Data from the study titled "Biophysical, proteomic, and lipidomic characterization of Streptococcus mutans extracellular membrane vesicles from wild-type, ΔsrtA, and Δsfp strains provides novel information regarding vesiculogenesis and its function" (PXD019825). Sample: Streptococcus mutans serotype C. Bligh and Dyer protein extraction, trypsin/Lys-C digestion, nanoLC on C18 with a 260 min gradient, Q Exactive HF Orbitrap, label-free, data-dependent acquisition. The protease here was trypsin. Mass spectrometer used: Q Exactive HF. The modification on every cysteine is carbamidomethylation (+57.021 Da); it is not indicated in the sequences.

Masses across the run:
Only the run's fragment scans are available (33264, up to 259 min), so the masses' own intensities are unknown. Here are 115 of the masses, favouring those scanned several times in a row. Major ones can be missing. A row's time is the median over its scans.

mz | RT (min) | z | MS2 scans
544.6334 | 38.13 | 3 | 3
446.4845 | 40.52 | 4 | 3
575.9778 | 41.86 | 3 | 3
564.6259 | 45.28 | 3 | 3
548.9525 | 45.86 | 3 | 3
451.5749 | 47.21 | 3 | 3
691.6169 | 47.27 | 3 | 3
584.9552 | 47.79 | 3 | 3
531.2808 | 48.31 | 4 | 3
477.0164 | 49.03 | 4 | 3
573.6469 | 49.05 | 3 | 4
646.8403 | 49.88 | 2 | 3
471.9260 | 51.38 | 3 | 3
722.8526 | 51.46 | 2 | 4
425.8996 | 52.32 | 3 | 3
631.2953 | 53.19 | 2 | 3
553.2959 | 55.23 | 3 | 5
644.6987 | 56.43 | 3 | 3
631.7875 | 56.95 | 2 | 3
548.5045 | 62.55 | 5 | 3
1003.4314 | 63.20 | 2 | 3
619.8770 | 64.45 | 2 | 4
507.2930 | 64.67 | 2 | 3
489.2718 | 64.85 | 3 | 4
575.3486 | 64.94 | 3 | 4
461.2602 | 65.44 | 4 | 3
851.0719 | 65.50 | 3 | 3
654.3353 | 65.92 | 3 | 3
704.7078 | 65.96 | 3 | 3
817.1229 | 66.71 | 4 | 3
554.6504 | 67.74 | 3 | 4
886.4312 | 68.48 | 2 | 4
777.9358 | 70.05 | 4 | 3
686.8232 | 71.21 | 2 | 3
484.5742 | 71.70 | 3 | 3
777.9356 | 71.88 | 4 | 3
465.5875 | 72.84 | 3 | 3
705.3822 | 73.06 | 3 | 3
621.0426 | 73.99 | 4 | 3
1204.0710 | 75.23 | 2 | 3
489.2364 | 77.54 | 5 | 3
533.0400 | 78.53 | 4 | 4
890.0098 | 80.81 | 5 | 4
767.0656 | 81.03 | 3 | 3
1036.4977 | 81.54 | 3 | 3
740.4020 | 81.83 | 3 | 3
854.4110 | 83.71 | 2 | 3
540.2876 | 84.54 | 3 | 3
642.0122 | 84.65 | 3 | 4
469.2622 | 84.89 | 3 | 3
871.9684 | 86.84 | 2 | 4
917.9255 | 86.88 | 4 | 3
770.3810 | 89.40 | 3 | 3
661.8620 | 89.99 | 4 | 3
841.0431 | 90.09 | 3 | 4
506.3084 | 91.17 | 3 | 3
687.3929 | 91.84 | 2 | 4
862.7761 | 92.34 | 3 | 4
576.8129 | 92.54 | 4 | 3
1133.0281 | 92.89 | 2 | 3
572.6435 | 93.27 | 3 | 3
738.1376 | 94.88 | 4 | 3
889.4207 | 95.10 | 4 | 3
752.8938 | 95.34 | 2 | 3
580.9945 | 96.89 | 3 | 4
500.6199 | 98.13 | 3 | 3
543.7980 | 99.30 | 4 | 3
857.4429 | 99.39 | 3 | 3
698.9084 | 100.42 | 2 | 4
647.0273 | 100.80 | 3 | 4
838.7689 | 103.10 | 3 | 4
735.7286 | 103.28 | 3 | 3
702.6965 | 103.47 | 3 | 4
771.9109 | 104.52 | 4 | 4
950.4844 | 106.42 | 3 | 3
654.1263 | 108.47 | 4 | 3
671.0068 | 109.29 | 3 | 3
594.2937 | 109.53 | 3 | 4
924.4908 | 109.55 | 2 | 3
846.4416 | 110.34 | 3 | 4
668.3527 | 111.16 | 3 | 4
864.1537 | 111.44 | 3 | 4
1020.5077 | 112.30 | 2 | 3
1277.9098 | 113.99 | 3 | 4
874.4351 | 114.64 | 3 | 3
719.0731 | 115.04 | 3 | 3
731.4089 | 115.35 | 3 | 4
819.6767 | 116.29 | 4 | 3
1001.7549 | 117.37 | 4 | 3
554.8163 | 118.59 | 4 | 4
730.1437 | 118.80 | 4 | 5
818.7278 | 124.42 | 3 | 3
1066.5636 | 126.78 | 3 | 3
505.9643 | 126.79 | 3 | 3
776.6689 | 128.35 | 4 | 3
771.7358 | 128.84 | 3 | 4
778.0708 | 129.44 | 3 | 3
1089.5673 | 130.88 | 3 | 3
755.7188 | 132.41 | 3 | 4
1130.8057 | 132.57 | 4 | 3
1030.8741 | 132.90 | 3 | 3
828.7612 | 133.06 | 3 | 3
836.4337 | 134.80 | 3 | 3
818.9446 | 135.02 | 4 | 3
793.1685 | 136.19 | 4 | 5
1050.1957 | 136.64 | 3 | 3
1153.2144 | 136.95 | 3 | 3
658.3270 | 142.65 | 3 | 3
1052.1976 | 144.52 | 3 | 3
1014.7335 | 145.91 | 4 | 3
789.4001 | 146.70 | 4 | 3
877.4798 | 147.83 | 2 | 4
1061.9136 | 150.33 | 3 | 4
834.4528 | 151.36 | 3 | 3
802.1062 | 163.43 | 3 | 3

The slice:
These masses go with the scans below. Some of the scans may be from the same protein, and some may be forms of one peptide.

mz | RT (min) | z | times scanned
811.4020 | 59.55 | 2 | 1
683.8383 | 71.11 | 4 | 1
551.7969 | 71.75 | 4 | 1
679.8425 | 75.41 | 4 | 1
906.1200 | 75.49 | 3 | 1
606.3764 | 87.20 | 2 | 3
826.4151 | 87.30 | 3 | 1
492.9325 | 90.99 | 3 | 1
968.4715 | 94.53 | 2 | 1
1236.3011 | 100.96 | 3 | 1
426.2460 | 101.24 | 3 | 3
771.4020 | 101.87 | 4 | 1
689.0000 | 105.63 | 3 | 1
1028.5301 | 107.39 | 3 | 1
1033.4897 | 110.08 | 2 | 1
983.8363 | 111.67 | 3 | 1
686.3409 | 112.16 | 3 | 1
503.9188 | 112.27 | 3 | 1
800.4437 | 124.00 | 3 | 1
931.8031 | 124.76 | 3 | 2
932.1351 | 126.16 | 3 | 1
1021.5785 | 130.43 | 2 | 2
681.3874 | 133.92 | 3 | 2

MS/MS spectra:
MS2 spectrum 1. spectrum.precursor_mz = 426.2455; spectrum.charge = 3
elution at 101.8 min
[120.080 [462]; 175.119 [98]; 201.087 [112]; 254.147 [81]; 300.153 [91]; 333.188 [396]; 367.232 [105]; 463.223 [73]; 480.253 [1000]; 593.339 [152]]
Likeliest peptide: EAVIASLLFSAR
P(correct): 99%
Lower-ranked matches: -
Ions assigned: 120.080: immonium F; 175.119: y1; 201.087: b2; 300.153: b3; 333.188: y3; 463.223: y4-NH3; 480.253: y4; 593.339: y5

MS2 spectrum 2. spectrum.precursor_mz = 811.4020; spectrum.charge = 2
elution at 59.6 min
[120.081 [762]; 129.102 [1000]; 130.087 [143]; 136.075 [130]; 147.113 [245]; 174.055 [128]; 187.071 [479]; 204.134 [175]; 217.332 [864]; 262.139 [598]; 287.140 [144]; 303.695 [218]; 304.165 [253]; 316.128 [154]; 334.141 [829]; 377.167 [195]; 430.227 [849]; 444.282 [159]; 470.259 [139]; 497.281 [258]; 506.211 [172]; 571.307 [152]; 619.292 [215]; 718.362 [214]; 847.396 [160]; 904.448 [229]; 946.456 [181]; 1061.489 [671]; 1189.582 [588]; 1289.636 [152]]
Likeliest peptide: EGFVKDVEVIEDDK
P(correct): 99%
Lower-ranked matches: -
Ions assigned: 120.081: immonium F; 129.102: y1-H2O; 130.087: y1-NH3; 147.113: y1; 187.071: b2; 262.139: y2; 304.165: internal GFV; 316.128: b3-H2O; 334.141: b3; 377.167: y3; 506.211: y4; 619.292: y5; 718.362: y6; 847.396: y7; 904.448: b8; 946.456: y8; 1061.489: y9; 1189.582: y10

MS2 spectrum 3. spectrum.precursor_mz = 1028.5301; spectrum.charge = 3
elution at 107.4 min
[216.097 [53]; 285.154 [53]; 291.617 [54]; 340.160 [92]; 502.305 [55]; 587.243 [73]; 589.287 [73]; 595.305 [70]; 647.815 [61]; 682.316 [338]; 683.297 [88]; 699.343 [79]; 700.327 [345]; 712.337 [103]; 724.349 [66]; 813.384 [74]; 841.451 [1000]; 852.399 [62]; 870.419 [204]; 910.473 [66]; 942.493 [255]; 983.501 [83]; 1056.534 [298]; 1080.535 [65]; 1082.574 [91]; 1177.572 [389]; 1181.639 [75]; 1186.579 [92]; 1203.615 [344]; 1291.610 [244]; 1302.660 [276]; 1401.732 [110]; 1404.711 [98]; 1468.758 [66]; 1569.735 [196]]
Likeliest peptide: AGAGTN(+0.98)NIPITEATEAGIVVFNTPGANANAVK
P(correct): 45%
Lower-ranked matches: AGAGTNN(+0.98)IPITEATEAGIVVFNTPGANANAVK, probability 45%
Localization is not certain.
Ions assigned (best match): 216.097: internal NT; 285.154: internal NAV; 340.160: b5-H2O; 502.305: y5; 587.243: b7; 682.316: b8-H2O; 683.297: b8-NH3; 700.327: b8; 841.451: y9; 910.473: b10; 942.493: y10; 1056.534: y11; 1186.579: y12-NH3; 1203.615: y12; 1302.660: y13; 1401.732: y14; 1569.735: b17

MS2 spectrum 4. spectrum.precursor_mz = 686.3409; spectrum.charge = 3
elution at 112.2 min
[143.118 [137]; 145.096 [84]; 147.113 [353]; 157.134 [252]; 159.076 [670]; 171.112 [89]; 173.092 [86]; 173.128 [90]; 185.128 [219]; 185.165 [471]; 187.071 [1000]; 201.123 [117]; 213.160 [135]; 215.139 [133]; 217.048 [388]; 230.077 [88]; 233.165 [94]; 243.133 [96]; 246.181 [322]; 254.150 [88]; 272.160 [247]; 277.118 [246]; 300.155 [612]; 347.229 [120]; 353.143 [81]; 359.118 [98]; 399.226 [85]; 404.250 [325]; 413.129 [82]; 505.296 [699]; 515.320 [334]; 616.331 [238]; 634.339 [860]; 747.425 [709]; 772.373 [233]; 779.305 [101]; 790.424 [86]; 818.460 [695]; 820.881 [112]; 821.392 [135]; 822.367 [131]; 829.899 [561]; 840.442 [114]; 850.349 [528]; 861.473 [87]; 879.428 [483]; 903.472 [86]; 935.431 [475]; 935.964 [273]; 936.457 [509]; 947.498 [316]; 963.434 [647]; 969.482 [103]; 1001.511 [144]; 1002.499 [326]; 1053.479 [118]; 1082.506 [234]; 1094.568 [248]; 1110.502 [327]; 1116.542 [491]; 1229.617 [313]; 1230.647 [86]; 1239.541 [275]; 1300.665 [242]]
Likeliest peptide: GELVDNEALFEALETGTVK and a sodium ion in place of a proton (+21.982 Da), position not fixed by the fragments
P(correct): 90%
Lower-ranked matches: -
Ions assigned: 147.113: y1; 157.134: internal AL-CO; 159.076: a2; 173.128: internal TV-CO; 185.128: internal AL; 185.165: internal LV-CO; 187.071: b2; 201.123: internal TV; 213.160: internal LV; 215.139: internal EL-CO; 230.077: internal DN; 243.133: internal EL; 246.181: y2; 272.160: a3; 277.118: internal FE; 300.155: b3; 347.229: y3; 399.226: b4; 404.250: y4; 505.296: y5; 616.331: y6-H2O; 634.339: y6; 747.425: y7; 772.373: y14(2+); 779.305: b7; 818.460: y8; 820.881: y15-H2O(2+); 821.392: y15-NH3(2+); 829.899: y15(2+); 850.349: b8; 879.428: y16(2+); 935.964: y17(2+); 936.457: y17(2+) isotope; 947.498: y9; 963.434: b9; 1082.506: a10; 1094.568: y10; 1110.502: b10; 1239.541: b11

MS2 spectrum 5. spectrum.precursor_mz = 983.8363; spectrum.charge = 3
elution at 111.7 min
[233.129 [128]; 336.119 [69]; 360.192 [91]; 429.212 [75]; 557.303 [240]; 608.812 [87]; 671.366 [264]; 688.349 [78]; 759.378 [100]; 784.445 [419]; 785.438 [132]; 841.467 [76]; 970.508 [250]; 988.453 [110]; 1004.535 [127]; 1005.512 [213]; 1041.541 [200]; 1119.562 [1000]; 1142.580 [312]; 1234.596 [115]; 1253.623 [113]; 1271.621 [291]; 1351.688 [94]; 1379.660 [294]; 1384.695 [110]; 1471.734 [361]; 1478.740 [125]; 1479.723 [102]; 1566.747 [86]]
Likeliest peptide: RLGMNVLGYDPYVSIETAWNISSHVK
P(correct): 99%
Lower-ranked matches: -
Ions assigned: 336.119: internal GYD; 360.192: internal PYV; 557.303: y5; 608.812: b11(2+); 671.366: b6; 784.445: b7; 841.467: b8; 970.508: y8; 1004.535: b9; 1041.541: y9; 1119.562: b10; 1142.580: y10; 1253.623: y11-H2O; 1271.621: y11; 1379.660: b12; 1384.695: y12; 1471.734: y13; 1478.740: b13

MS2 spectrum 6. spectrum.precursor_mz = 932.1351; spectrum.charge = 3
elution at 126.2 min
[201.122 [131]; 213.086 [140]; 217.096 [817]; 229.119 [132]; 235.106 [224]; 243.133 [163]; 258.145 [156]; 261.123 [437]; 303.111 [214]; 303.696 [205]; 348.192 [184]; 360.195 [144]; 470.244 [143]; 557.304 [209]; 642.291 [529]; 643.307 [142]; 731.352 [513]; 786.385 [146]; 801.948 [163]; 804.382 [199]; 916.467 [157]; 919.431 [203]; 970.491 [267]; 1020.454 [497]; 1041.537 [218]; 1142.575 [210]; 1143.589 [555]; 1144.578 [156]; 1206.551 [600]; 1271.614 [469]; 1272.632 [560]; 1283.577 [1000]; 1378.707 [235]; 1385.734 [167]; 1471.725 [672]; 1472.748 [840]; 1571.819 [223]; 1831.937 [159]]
Likeliest peptide: LGMNVLGYDPYVSIETAWN(+0.98)ISSHVK
P(correct): 80%
Lower-ranked matches: -
Ions assigned: 360.195: internal PYV; 557.304: y5; 916.467: y16(2+); 1143.589: y10; 1206.551: b11-NH3; 1272.632: y11; 1472.748: y13; 1571.819: y14; 1831.937: y16

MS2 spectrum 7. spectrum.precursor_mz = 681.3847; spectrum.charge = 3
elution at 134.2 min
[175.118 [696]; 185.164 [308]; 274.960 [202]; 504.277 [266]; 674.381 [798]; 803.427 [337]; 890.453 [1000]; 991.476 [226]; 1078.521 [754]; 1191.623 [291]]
Likeliest peptide: VLNGLGIAIISTSEGLLTDR
P(correct): 90%
Lower-ranked matches: -
Ions assigned: 175.118: y1; 185.164: a2; 504.277: y4; 674.381: y6; 803.427: y7; 890.453: y8; 1078.521: y10; 1191.623: y11

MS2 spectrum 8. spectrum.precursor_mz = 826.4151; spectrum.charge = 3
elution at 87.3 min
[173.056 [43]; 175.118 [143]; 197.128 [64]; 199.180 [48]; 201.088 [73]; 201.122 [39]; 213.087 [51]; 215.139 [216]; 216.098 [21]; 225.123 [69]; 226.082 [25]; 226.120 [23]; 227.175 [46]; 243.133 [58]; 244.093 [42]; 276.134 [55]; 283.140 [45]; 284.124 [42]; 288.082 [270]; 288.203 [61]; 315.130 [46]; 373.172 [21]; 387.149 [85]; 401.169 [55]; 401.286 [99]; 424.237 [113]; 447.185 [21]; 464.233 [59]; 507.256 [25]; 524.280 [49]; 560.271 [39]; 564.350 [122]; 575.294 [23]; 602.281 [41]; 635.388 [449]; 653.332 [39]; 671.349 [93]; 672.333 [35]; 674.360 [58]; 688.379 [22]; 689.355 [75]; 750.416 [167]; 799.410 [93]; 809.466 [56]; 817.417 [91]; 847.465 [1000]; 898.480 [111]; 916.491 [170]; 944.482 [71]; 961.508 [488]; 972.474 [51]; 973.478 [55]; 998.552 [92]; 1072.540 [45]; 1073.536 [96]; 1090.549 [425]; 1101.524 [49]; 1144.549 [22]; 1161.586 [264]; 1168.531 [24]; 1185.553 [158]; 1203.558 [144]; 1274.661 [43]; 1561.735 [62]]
Likeliest peptide: ELGNKFQVDGDLAENPDAYIIR
P(correct): 99%
Lower-ranked matches: -
Ions assigned: 173.056: internal DG; 175.118: y1; 199.180: internal II-CO; 201.088: internal AE; 213.087: internal PD; 215.139: a2; 216.098: internal EN-CO; 225.123: b2-H2O; 226.082: internal EN-H2O; 227.175: internal II; 243.133: b2; 244.093: internal EN; 276.134: internal FQ; 284.124: internal PDA; 288.082: internal DGD; 288.203: y2; 315.130: internal AEN; 387.149: internal VDGD; 401.286: y3; 424.237: y7(2+); 447.185: internal PDAY; 507.256: b9-H2O(2+); 524.280: b5-H2O; 560.271: internal PDAYI; 564.350: y4; 602.281: b11(2+); 635.388: y5; 671.349: b6-H2O; 672.333: b6-NH3; 689.355: b6; 750.416: y6; 799.410: b7-H2O; 817.417: b7; 847.465: y7; 898.480: b8-H2O; 916.491: b8; 944.482: y8-NH3; 961.508: y8; 1072.540: y9-H2O; 1073.536: y9-NH3; 1090.549: y9; 1144.549: y10-NH3; 1161.586: y10; 1185.553: b11-H2O; 1203.558: b11; 1274.661: y11; 1561.735: y14

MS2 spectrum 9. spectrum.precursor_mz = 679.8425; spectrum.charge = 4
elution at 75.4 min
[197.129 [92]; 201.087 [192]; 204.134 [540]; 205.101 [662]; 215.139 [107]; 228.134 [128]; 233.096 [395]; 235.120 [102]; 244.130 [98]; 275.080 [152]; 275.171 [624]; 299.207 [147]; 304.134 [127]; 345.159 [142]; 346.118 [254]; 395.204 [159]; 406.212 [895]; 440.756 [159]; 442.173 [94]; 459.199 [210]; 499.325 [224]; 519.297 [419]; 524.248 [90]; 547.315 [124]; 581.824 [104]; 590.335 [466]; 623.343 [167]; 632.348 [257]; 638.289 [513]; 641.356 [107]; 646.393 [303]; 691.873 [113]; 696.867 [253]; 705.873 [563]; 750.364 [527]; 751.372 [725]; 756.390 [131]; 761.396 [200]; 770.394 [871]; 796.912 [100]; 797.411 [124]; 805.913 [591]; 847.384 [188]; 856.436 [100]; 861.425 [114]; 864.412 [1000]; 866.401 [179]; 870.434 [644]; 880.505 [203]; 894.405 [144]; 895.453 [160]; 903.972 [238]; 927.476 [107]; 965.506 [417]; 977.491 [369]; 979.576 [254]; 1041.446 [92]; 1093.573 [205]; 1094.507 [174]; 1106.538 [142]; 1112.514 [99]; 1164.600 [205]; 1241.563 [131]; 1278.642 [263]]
Likeliest peptide: KGITVFPHVGGSTEEAELNCAIMAGK
P(correct): 99%
Lower-ranked matches: -
Ions assigned: 197.129: internal IT-H2O; 201.087: internal EA; 204.134: y2; 215.139: internal IT; 228.134: internal LN; 235.120: internal PH; 275.080: internal NC; 275.171: y3; 299.207: b3; 345.159: internal CAI; 346.118: internal NCA; 406.212: y4; 440.756: b8(2+); 499.325: b5; 519.297: y5; 547.315: b11(2+); 581.824: b12-H2O(2+); 590.335: y6; 632.348: b13-H2O(2+); 641.356: b13(2+); 646.393: b6; 696.867: b14-H2O(2+); 705.873: b14(2+); 750.364: y7; 761.396: b15-H2O(2+); 770.394: b15(2+); 796.912: b16-H2O(2+); 797.411: b16-H2O(2+) isotope; 805.913: b16(2+); 847.384: y8-NH3; 861.425: b17-H2O(2+); 864.412: y8; 870.434: b17(2+); 880.505: b8; 977.491: y9; 979.576: b9; 1106.538: y10
Probable second peptide in the scan: TMATIDKNAQTLLNEYGR/3 at m/z 680.35, with 233.096: b2; 304.134: b3; 395.204: y3; 524.248: y4; 638.289: y5; 751.372: y6; 965.506: y8; 1164.600: y10; 1278.642: y11

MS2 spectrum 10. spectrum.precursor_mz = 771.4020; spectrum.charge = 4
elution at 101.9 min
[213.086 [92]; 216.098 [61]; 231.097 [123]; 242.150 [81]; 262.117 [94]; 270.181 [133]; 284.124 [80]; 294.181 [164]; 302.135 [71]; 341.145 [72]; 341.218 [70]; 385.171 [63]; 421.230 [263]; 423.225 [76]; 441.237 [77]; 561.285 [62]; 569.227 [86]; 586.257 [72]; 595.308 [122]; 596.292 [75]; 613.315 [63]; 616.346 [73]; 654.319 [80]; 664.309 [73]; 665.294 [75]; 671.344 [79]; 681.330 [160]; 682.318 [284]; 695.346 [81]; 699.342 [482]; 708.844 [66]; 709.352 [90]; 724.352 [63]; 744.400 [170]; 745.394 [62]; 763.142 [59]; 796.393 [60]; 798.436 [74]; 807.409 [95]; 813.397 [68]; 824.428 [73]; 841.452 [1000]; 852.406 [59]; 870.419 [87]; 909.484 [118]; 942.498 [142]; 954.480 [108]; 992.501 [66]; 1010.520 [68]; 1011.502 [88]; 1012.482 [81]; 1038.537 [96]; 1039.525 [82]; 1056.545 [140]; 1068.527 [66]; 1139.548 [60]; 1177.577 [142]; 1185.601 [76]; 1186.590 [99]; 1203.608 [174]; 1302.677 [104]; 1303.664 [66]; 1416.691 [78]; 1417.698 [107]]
Likeliest peptide: AGAGTNNIPITEATEAGIVVFNTPGANANAVK
P(correct): 90%
Lower-ranked matches: -
Ions assigned: 213.086: internal TE-H2O; 216.098: internal TN; 231.097: internal TE; 242.150: internal AGI; 262.117: internal FN; 270.181: internal GIV; 284.124: internal TEA-H2O; 302.135: internal TEA; 341.218: internal AGIV; 421.230: y9(2+); 569.227: b7-NH3; 586.257: b7; 613.315: internal PITEAT; 616.346: y6; 671.344: a8; 681.330: b8-H2O; 682.318: b8-NH3; 699.342: b8; 744.400: y8; 796.393: b9; 824.428: y9-NH3; 841.452: y9; 909.484: b10; 942.498: y10; 1010.520: b11; 1038.537: y11-H2O; 1039.525: y11-NH3; 1056.545: y11; 1185.601: y12-H2O; 1186.590: y12-NH3; 1203.608: y12; 1302.677: y13

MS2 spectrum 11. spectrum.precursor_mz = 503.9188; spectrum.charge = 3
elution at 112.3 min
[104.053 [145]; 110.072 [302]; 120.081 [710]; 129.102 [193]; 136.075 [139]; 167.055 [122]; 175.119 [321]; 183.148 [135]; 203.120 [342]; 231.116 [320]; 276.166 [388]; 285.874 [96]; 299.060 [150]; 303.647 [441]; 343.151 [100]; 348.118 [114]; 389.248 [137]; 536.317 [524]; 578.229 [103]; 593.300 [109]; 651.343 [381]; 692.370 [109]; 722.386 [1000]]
Likeliest peptide: MVMTDPIADFLTR
P(correct): 99%
Lower-ranked matches: -
Ions assigned: 104.053: immonium M; 120.081: immonium F; 175.119: y1; 203.120: a2; 231.116: b2; 276.166: y2; 389.248: y3; 536.317: y4; 578.229: b5; 651.343: y5; 722.386: y6

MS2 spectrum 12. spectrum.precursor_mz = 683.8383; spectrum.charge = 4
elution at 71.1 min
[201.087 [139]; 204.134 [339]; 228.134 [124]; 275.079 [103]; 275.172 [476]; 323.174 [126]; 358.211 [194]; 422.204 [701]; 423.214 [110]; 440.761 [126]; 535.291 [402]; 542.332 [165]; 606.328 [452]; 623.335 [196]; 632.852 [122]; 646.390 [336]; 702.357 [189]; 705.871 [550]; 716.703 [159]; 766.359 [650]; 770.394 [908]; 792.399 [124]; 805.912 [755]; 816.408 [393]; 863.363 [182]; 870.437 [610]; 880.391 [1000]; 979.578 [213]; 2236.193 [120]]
Against scan 9, the neutral mass is about 15.98 Da heavier. Recurring here: scan 9's b8(2+), b9, b14(2+), b15(2+), b16(2+), b17(2+), y2 and y3. Shifted by that mass: scan 9's y4 to 422.204, y5 to 535.291, y6 to 606.328, y7 to 766.359, y8 to 880.391.
Likeliest peptide: KGITVFPHVGGSTEEAELNCAIM(+15.99)AGK
P(correct): 99%
Lower-ranked matches: -
Ions assigned: 201.087: internal EA; 204.134: y2; 228.134: internal LN; 275.079: internal NC; 275.172: y3; 358.211: y4-CH4SO; 422.204: y4; 440.761: b8(2+); 535.291: y5; 542.332: y6-CH4SO; 606.328: y6; 646.390: b6; 702.357: y7-CH4SO; 705.871: b14(2+); 766.359: y7; 770.394: b15(2+); 805.912: b16(2+); 816.408: y8-CH4SO; 863.363: y8-NH3; 870.437: b17(2+); 880.391: y8; 979.578: b9

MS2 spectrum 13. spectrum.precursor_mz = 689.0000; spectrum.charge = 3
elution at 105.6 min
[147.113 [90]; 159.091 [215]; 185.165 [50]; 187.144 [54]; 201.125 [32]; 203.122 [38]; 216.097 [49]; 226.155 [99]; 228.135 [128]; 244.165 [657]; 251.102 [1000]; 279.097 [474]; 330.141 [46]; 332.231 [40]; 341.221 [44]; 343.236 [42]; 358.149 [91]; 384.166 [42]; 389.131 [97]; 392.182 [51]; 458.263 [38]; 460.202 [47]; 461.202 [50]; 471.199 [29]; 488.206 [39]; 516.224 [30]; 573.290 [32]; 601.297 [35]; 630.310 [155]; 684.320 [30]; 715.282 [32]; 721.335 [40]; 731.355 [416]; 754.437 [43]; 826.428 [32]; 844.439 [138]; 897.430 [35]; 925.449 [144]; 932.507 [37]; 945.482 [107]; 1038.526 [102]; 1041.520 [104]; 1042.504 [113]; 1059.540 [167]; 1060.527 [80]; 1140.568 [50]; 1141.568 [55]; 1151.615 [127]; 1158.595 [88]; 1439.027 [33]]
Likeliest peptide: DYISANGWVNTLTGDDVPK
P(correct): 99%
Lower-ranked matches: -
Ions assigned: 147.113: y1; 159.091: immonium W; 201.125: internal IS; 216.097: internal NT; 226.155: y2-H2O; 244.165: y2; 251.102: a2; 279.097: b2; 330.141: internal SANG; 343.236: y3; 358.149: internal NGW; 389.131: internal TGDD; 392.182: b3; 458.263: y4; 461.202: b4-H2O; 573.290: y5; 630.310: y6; 731.355: y7; 826.428: y8-H2O; 844.439: y8; 945.482: y9; 1041.520: y10-H2O; 1042.504: y10-NH3; 1059.540: y10; 1140.568: y11-H2O; 1141.568: y11-NH3; 1158.595: y11

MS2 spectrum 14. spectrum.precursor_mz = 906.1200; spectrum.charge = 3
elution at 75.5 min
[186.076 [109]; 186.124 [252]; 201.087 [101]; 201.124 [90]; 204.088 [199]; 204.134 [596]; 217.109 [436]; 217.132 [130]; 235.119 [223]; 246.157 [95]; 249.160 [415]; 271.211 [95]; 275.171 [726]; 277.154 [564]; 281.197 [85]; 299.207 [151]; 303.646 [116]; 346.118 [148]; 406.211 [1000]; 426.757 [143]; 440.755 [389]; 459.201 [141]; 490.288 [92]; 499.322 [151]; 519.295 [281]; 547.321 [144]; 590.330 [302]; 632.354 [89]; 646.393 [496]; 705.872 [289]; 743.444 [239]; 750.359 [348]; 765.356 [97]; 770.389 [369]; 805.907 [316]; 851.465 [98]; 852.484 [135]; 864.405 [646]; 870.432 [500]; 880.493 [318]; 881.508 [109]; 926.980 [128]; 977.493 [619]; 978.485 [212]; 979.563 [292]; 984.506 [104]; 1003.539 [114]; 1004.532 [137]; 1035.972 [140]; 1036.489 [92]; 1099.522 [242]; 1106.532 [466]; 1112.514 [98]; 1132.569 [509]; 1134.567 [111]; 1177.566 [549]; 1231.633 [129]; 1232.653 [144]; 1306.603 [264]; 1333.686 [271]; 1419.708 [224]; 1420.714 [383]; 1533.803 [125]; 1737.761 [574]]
Same neutral mass as scan 9, at another charge and at about the same time. The peaks in common include scan 9's y3, y4, y5, y6, y7, y8, y9 and y10.
Likeliest peptide: KGITVFPHVGGSTEEAELNCAIMAGK
P(correct): 99%
Lower-ranked matches: -
Ions assigned: 186.124: b2; 201.087: internal EA; 201.124: internal TV; 204.134: y2; 235.119: internal PH; 271.211: a3; 275.171: y3; 281.197: b3-H2O; 299.207: b3; 346.118: internal NCA; 406.211: y4; 440.755: b8(2+); 459.201: internal LNCA; 490.288: b9(2+); 499.322: b5; 519.295: y5; 590.330: y6; 632.354: b13-H2O(2+); 646.393: b6; 705.872: b14(2+); 743.444: b7; 750.359: y7; 770.389: b15(2+); 805.907: b16(2+); 864.405: y8; 870.432: b17(2+); 880.493: b8; 926.980: b18(2+); 977.493: y9; 979.563: b9; 1035.972: y20(2+); 1099.522: b21(2+); 1106.532: y10; 1177.566: y11; 1306.603: y12; 1737.761: y17

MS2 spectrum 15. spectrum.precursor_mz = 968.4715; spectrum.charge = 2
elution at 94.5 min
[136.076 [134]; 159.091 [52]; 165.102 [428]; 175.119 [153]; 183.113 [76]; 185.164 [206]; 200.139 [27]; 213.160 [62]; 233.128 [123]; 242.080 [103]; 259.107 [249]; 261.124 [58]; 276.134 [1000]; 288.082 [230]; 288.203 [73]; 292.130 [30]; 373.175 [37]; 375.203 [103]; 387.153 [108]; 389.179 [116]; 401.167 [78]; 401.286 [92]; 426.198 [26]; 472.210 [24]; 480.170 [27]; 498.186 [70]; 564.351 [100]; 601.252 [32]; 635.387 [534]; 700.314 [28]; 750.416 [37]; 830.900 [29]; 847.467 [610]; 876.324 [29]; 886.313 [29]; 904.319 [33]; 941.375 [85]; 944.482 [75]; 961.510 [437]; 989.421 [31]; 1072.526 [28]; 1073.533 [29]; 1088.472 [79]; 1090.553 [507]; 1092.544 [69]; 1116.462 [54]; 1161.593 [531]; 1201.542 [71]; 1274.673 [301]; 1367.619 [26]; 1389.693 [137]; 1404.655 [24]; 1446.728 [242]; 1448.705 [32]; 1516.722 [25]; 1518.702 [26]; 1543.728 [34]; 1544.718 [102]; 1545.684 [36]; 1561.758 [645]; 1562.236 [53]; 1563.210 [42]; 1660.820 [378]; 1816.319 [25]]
Compared with scan 8, this peptide measures about 541.30 Da lighter. Recurring here: scan 8's y5, y6, y7, y8, y9, y10, y11 and y14. Moved by the same mass: that scan's b8 to 375.203 (b3 here).
Likeliest peptide: FQVDGDLAENPDAYIIR
P(correct): 99%
Lower-ranked matches: -
Ions assigned: 136.076: immonium Y; 175.119: y1; 259.107: b2-NH3; 276.134: b2; 288.082: internal DGD; 288.203: y2; 375.203: b3; 387.153: internal VDGD; 401.167: internal DGDL; 401.286: y3; 564.351: y4; 635.387: y5; 750.416: y6; 847.467: y7; 944.482: y8-NH3; 961.510: y8; 1073.533: y9-NH3; 1090.553: y9; 1161.593: y10; 1274.673: y11; 1389.693: y12; 1446.728: y13; 1543.728: y14-H2O; 1544.718: y14-NH3; 1561.758: y14; 1660.820: y15

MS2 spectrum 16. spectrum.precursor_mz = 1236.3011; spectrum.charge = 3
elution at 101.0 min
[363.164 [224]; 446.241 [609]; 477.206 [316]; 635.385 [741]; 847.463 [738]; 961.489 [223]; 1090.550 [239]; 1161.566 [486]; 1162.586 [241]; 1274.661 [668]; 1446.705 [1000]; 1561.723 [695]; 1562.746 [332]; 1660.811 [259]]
Likeliest peptide: TFNNINQVGLKELGNKFQVDGDLAENPDAYIIR with an M+1 precursor
P(correct): 75%
Lower-ranked matches: TFNNIN(+0.98)QVGLKELGNKFQVDGDLAENPDAYIIR, probability 5%; TFNNINQVGLKELGN(+0.98)KFQVDGDLAENPDAYIIR, probability 5%
Deamidation and a 13C precursor both add about 1 Da.
Ions assigned (best match): 363.164: b3; 477.206: b4; 635.385: y5; 847.463: y7; 1090.550: y9; 1274.661: y11; 1446.705: y13; 1561.723: y14; 1562.746: b29-H2O(2+); 1660.811: y15

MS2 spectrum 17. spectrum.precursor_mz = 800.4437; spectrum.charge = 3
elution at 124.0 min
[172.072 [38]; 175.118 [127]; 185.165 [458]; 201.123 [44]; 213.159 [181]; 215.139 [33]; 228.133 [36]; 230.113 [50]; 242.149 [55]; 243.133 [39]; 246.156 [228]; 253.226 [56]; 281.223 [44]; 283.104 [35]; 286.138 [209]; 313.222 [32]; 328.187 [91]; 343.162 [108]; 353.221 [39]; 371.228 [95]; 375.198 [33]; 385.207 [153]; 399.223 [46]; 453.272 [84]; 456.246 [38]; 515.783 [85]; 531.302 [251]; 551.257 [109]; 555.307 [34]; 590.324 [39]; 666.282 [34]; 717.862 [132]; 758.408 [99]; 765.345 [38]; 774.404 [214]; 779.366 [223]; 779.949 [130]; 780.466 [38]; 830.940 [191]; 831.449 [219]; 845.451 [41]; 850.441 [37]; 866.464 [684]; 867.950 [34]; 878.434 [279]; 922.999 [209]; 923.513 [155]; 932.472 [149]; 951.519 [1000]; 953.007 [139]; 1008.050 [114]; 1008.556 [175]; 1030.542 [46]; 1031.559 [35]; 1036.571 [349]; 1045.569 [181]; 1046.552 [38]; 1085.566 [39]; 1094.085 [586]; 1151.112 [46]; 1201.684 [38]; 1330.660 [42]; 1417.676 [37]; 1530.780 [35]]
Likeliest peptide: VLN(+0.98)GLGIAIISTSEGLLTDREAR
P(correct): 99%
Lower-ranked matches: -
Ions assigned: 175.118: y1; 185.165: a2; 201.123: internal IS; 213.159: b2; 215.139: internal LT; 228.133: internal GLG; 242.149: internal GIA; 246.156: y2; 286.138: internal LN(+0.98)G; 328.187: b3; 343.162: internal N(+0.98)GLG; 375.198: y3; 385.207: b4; 399.223: internal LN(+0.98)GL; 515.783: y9(2+); 531.302: y4; 555.307: b6; 717.862: y13(2+); 774.404: y14(2+); 830.940: y15(2+); 866.464: y16(2+); 922.999: y17(2+); 951.519: y18(2+); 1008.050: y19(2+); 1008.556: y19(2+) isotope; 1036.571: y20(2+); 1085.566: y21-NH3(2+); 1094.085: y21(2+); 1330.660: y12-NH3; 1417.676: y13-NH3; 1530.780: y14-NH3

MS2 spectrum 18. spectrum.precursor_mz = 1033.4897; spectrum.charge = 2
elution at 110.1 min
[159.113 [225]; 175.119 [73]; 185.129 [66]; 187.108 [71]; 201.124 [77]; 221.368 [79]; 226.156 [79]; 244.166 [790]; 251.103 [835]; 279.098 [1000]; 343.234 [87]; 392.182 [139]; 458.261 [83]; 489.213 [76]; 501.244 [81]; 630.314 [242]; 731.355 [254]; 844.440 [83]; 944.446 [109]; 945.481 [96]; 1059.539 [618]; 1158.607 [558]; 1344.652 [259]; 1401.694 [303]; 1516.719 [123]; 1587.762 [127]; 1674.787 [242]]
Against scan 13, the neutral mass is about 0.99 Da heavier. Shared peaks include that scan's y3, y4, y6, y7, y8, y9, y10 and y11.
Likeliest peptide: DYISAN(+0.98)GWVNTLTGDDVPK
P(correct): 99%
Lower-ranked matches: -
Ions assigned: 201.124: internal IS; 226.156: y2-H2O; 244.166: y2; 251.103: a2; 279.098: b2; 343.234: y3; 392.182: b3; 458.261: y4; 501.244: internal WVNT; 630.314: y6; 731.355: y7; 844.440: y8; 945.481: y9; 1059.539: y10; 1158.607: y11; 1401.694: y13; 1516.719: y14; 1587.762: y15; 1674.787: y16

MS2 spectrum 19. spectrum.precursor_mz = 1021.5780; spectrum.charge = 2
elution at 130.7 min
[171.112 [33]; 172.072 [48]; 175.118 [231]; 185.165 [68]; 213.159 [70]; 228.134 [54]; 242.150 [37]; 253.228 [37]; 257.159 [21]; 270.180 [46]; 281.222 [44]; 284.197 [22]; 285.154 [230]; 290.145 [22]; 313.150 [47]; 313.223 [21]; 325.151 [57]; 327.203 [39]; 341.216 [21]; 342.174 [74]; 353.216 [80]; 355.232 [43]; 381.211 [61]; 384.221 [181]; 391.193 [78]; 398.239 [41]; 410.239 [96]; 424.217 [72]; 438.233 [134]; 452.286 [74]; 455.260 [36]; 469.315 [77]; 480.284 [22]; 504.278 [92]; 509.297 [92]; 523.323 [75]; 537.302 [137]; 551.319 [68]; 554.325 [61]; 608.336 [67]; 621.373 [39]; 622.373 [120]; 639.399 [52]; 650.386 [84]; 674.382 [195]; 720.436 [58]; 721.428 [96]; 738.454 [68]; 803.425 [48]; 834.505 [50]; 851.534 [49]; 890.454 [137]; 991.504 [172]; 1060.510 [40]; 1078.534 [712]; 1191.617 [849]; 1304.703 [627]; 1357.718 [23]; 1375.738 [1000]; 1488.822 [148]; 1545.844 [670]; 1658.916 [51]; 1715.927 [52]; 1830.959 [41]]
The same neutral mass as scan 7, at another charge, but 4 min earlier. Shared peaks include that scan's y1, y4, y6, y7, y8, y10 and y11.
Likeliest peptide: VLNGLGIAIISTSEGLLTDR
P(correct): 99%
Lower-ranked matches: -
Ions assigned: 171.112: internal GL; 172.072: internal NG; 175.118: y1; 185.165: a2; 213.159: b2; 228.134: internal LN; 242.150: internal GIA; 284.197: internal LGI; 285.154: internal LNG; 290.145: y2; 327.203: b3; 341.216: internal GLGI; 342.174: internal NGLG; 355.232: internal LGIA; 384.221: b4; 391.193: y3; 398.239: internal LNGL; 480.284: b5-NH3; 504.278: y4; 537.302: b6-NH3; 554.325: b6; 650.386: b7-NH3; 674.382: y6; 720.436: b8-H2O; 721.428: b8-NH3; 738.454: b8; 803.425: y7; 834.505: b9-NH3; 851.534: b9; 890.454: y8; 991.504: y9; 1078.534: y10; 1191.617: y11; 1304.703: y12; 1357.718: y13-H2O; 1375.738: y13; 1488.822: y14; 1545.844: y15; 1658.916: y16

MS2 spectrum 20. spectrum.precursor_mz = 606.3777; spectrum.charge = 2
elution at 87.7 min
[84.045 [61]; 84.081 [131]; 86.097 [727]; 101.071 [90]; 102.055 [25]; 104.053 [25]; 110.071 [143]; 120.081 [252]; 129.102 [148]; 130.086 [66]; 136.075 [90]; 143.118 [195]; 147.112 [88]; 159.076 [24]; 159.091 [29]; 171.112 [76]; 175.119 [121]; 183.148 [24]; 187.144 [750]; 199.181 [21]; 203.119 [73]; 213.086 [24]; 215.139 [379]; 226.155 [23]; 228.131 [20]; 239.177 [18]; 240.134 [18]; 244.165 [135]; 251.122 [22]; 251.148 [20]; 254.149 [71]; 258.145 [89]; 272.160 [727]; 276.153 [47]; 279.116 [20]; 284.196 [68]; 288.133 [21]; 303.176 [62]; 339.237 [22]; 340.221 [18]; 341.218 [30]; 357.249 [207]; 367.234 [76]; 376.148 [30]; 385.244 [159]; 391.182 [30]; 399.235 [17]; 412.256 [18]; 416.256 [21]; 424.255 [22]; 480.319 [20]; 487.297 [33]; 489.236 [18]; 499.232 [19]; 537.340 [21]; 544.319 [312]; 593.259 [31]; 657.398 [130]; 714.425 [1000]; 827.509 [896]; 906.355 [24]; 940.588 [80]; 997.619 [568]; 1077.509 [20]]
Likeliest peptide: TLGIIGLGAIGAR
P(correct): 99%
Lower-ranked matches: -
Ions assigned: 86.097: immonium L/I; 143.118: internal LG-CO; 171.112: internal LG; 175.119: y1; 187.144: a2; 215.139: b2; 244.165: a3; 254.149: b3-H2O; 272.160: b3; 284.196: internal LGI; 303.176: y3; 341.218: internal GIIG; 357.249: a4; 367.234: b4-H2O; 385.244: b4; 399.235: y4-NH3; 416.256: y4; 480.319: b5-H2O; 487.297: y5; 537.340: b6-H2O; 544.319: y6; 657.398: y7; 714.425: y8; 827.509: y9; 940.588: y10; 997.619: y11

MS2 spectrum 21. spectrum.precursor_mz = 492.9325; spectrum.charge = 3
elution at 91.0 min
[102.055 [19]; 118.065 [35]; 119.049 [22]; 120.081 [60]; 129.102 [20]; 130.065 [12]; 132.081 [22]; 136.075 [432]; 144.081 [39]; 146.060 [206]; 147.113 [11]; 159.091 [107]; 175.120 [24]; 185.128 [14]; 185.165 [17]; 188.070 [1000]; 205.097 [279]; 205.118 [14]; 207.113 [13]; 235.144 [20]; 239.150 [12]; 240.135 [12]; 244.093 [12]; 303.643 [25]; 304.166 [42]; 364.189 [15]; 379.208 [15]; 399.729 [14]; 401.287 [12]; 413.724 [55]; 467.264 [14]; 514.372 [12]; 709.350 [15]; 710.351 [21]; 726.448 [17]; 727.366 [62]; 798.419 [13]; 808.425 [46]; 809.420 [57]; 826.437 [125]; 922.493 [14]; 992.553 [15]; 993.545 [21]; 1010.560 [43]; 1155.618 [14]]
Likeliest peptide: QKNIGGEVIAYVW
P(correct): 90%
Lower-ranked matches: -
Ions assigned: 102.055: immonium E; 136.075: immonium Y; 159.091: immonium W; 185.128: internal IA; 205.097: y1; 239.150: b2-H2O; 240.135: b2-NH3; 244.093: internal GGE; 304.166: y2; 364.189: b7(2+); 413.724: b8(2+); 467.264: b4-NH3; 710.351: b7-NH3; 727.366: b7; 808.425: b8-H2O; 809.420: b8-NH3; 826.437: b8; 922.493: b9-NH3; 992.553: b10-H2O; 1010.560: b10; 1155.618: b11-H2O

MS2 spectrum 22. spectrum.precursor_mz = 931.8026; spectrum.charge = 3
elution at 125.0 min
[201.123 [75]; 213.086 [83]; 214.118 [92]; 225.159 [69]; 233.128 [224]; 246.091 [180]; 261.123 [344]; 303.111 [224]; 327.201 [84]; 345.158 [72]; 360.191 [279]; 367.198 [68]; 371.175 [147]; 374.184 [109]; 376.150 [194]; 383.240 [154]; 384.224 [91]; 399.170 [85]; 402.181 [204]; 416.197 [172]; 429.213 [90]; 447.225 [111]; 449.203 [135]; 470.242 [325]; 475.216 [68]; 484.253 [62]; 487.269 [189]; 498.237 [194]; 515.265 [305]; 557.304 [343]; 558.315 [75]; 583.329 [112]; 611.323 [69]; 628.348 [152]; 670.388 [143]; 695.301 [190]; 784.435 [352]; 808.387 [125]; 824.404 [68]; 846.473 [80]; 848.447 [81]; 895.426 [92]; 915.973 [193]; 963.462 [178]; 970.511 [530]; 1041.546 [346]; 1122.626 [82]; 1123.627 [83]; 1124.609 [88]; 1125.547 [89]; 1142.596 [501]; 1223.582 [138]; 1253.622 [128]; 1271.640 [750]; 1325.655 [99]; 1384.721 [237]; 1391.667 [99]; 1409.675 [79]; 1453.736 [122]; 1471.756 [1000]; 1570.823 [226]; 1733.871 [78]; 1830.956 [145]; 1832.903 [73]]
Relative to scan 5, the neutral mass is about 156.10 Da lighter. Shared peaks include that scan's y5, y8, y9, y10, y11, y12 and y13. Shifted by that mass: scan 5's b6 to 515.265 (b5 here), b7 to 628.348 (b6 here), b10 to 963.462 (b9 here), b12 to 1223.582 (b11 here).
Likeliest peptide: LGMNVLGYDPYVSIETAWNISSHVK
P(correct): 99%
Lower-ranked matches: -
Ions assigned: 201.123: internal SI; 213.086: internal DP; 214.118: internal NV; 233.128: internal PY-CO; 246.091: internal MN; 261.123: internal PY; 303.111: internal GMN; 327.201: internal NVL; 345.158: internal MNV; 360.191: internal PYV; 376.150: internal YDP; 383.240: y3; 384.224: internal NVLG; 399.170: b4-NH3; 402.181: internal GMNV; 416.197: b4; 447.225: internal PYVS; 449.203: internal LGYD; 475.216: internal DPYV; 487.269: a5; 498.237: b5-NH3; 515.265: b5; 557.304: y5; 611.323: b6-NH3; 628.348: b6; 670.388: y6; 784.435: y7; 915.973: y16(2+); 963.462: b9; 970.511: y8; 1041.546: y9; 1142.596: y10; 1223.582: b11; 1253.622: y11-H2O; 1271.640: y11; 1384.721: y12; 1391.667: b13-H2O; 1409.675: b13; 1453.736: y13-H2O; 1471.756: y13; 1570.823: y14

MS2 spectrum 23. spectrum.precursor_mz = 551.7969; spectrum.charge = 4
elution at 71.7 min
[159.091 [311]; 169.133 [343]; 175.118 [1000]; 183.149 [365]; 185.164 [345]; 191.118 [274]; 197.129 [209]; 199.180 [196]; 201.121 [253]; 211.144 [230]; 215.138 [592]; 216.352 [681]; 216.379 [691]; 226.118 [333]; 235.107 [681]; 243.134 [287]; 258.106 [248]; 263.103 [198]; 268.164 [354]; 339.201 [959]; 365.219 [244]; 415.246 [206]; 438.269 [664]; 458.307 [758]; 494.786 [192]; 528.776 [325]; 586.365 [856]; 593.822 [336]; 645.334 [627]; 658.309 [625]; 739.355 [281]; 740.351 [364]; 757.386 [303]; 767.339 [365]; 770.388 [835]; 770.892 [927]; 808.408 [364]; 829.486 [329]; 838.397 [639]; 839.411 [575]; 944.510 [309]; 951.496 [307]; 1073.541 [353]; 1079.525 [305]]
Likeliest peptide: EGFVKDIEVIEDDKQGIIR with an M+1 precursor
P(correct): 90%
Lower-ranked matches: -
Ions assigned: 175.118: y1; 415.246: y7(2+); 458.307: y4; 586.365: y5; 593.822: y10(2+); 829.486: y7; 944.510: y8

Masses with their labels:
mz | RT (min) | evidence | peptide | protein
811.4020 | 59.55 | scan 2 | EGFVKDVEVIEDDK | rpsH
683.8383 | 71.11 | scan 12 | KGITVFPHVGGSTEEAELNCAIM(+15.99)AGK | D-3-phosphoglycerate dehydrogenase (A0AAX1K2S6)
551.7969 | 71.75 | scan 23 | EGFVKDIEVIEDDKQGIIR with an M+1 precursor | a variant or close relative of rpsH
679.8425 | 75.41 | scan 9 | KGITVFPHVGGSTEEAELNCAIMAGK | D-3-phosphoglycerate dehydrogenase (A0AAX1K2S6)
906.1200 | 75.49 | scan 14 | KGITVFPHVGGSTEEAELNCAIMAGK | D-3-phosphoglycerate dehydrogenase (A0AAX1K2S6)
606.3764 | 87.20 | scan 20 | TLGIIGLGAIGAR | D-3-phosphoglycerate dehydrogenase (A0AAX1K2S6)
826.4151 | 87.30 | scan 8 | ELGNKFQVDGDLAENPDAYIIR | D-3-phosphoglycerate dehydrogenase (A0AAX1K2S6)
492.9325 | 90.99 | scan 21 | QKNIGGEVIAYVW | a variant or close relative of rpsH
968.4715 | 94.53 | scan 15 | FQVDGDLAENPDAYIIR | D-3-phosphoglycerate dehydrogenase (A0AAX1K2S6)
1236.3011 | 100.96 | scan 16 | TFNNINQVGLKELGNKFQVDGDLAENPDAYIIR with an M+1 precursor (uncertain) | D-3-phosphoglycerate dehydrogenase (A0AAX1K2S6)
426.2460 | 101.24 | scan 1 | EAVIASLLFSAR | D-3-phosphoglycerate dehydrogenase (A0AAX1K2S6)
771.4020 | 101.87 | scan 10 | AGAGTNNIPITEATEAGIVVFNTPGANANAVK | D-3-phosphoglycerate dehydrogenase (A0AAX1K2S6)
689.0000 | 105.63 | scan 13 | DYISANGWVNTLTGDDVPK | D-3-phosphoglycerate dehydrogenase (A0AAX1K2S6)
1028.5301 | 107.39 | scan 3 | AGAGTN(+0.98)NIPITEATEAGIVVFNTPGANANAVK (site uncertain) | D-3-phosphoglycerate dehydrogenase (A0AAX1K2S6)
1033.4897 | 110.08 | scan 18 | DYISAN(+0.98)GWVNTLTGDDVPK | D-3-phosphoglycerate dehydrogenase (A0AAX1K2S6)
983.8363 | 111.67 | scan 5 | RLGMNVLGYDPYVSIETAWNISSHVK | D-3-phosphoglycerate dehydrogenase (A0AAX1K2S6)
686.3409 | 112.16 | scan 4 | GELVDNEALFEALETGTVK + a sodium ion in place of a proton (+21.982 Da) (site open) | D-3-phosphoglycerate dehydrogenase (A0AAX1K2S6)
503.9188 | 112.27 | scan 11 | MVMTDPIADFLTR | rpsH
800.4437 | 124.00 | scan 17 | VLN(+0.98)GLGIAIISTSEGLLTDREAR | rpsH
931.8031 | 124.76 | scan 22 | LGMNVLGYDPYVSIETAWNISSHVK | D-3-phosphoglycerate dehydrogenase (A0AAX1K2S6)
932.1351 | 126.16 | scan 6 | LGMNVLGYDPYVSIETAWN(+0.98)ISSHVK (uncertain) | D-3-phosphoglycerate dehydrogenase (A0AAX1K2S6), if the peptide is right
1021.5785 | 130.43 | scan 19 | VLNGLGIAIISTSEGLLTDR | rpsH
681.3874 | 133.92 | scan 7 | VLNGLGIAIISTSEGLLTDR | rpsH

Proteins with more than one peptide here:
- Scans 1, 3, 4, 5, 8, 9, 10, 12, 13, 14, 15, 16, 18, 20 and 22: 11 peptides of D-3-phosphoglycerate dehydrogenase (IGS65_000500, A0AAX1K2S6). These scans cover residues 7-39, 58-120, 138-150, 157-182, 231-249 and 264-289 of its 393 residues. Scan 6 may belong here too.
- Scans 2, 7, 11, 17, 19, 21 and 23: 6 peptides of Small ribosomal subunit protein uS8 (rpsH, Q8DS27) or of its close relatives.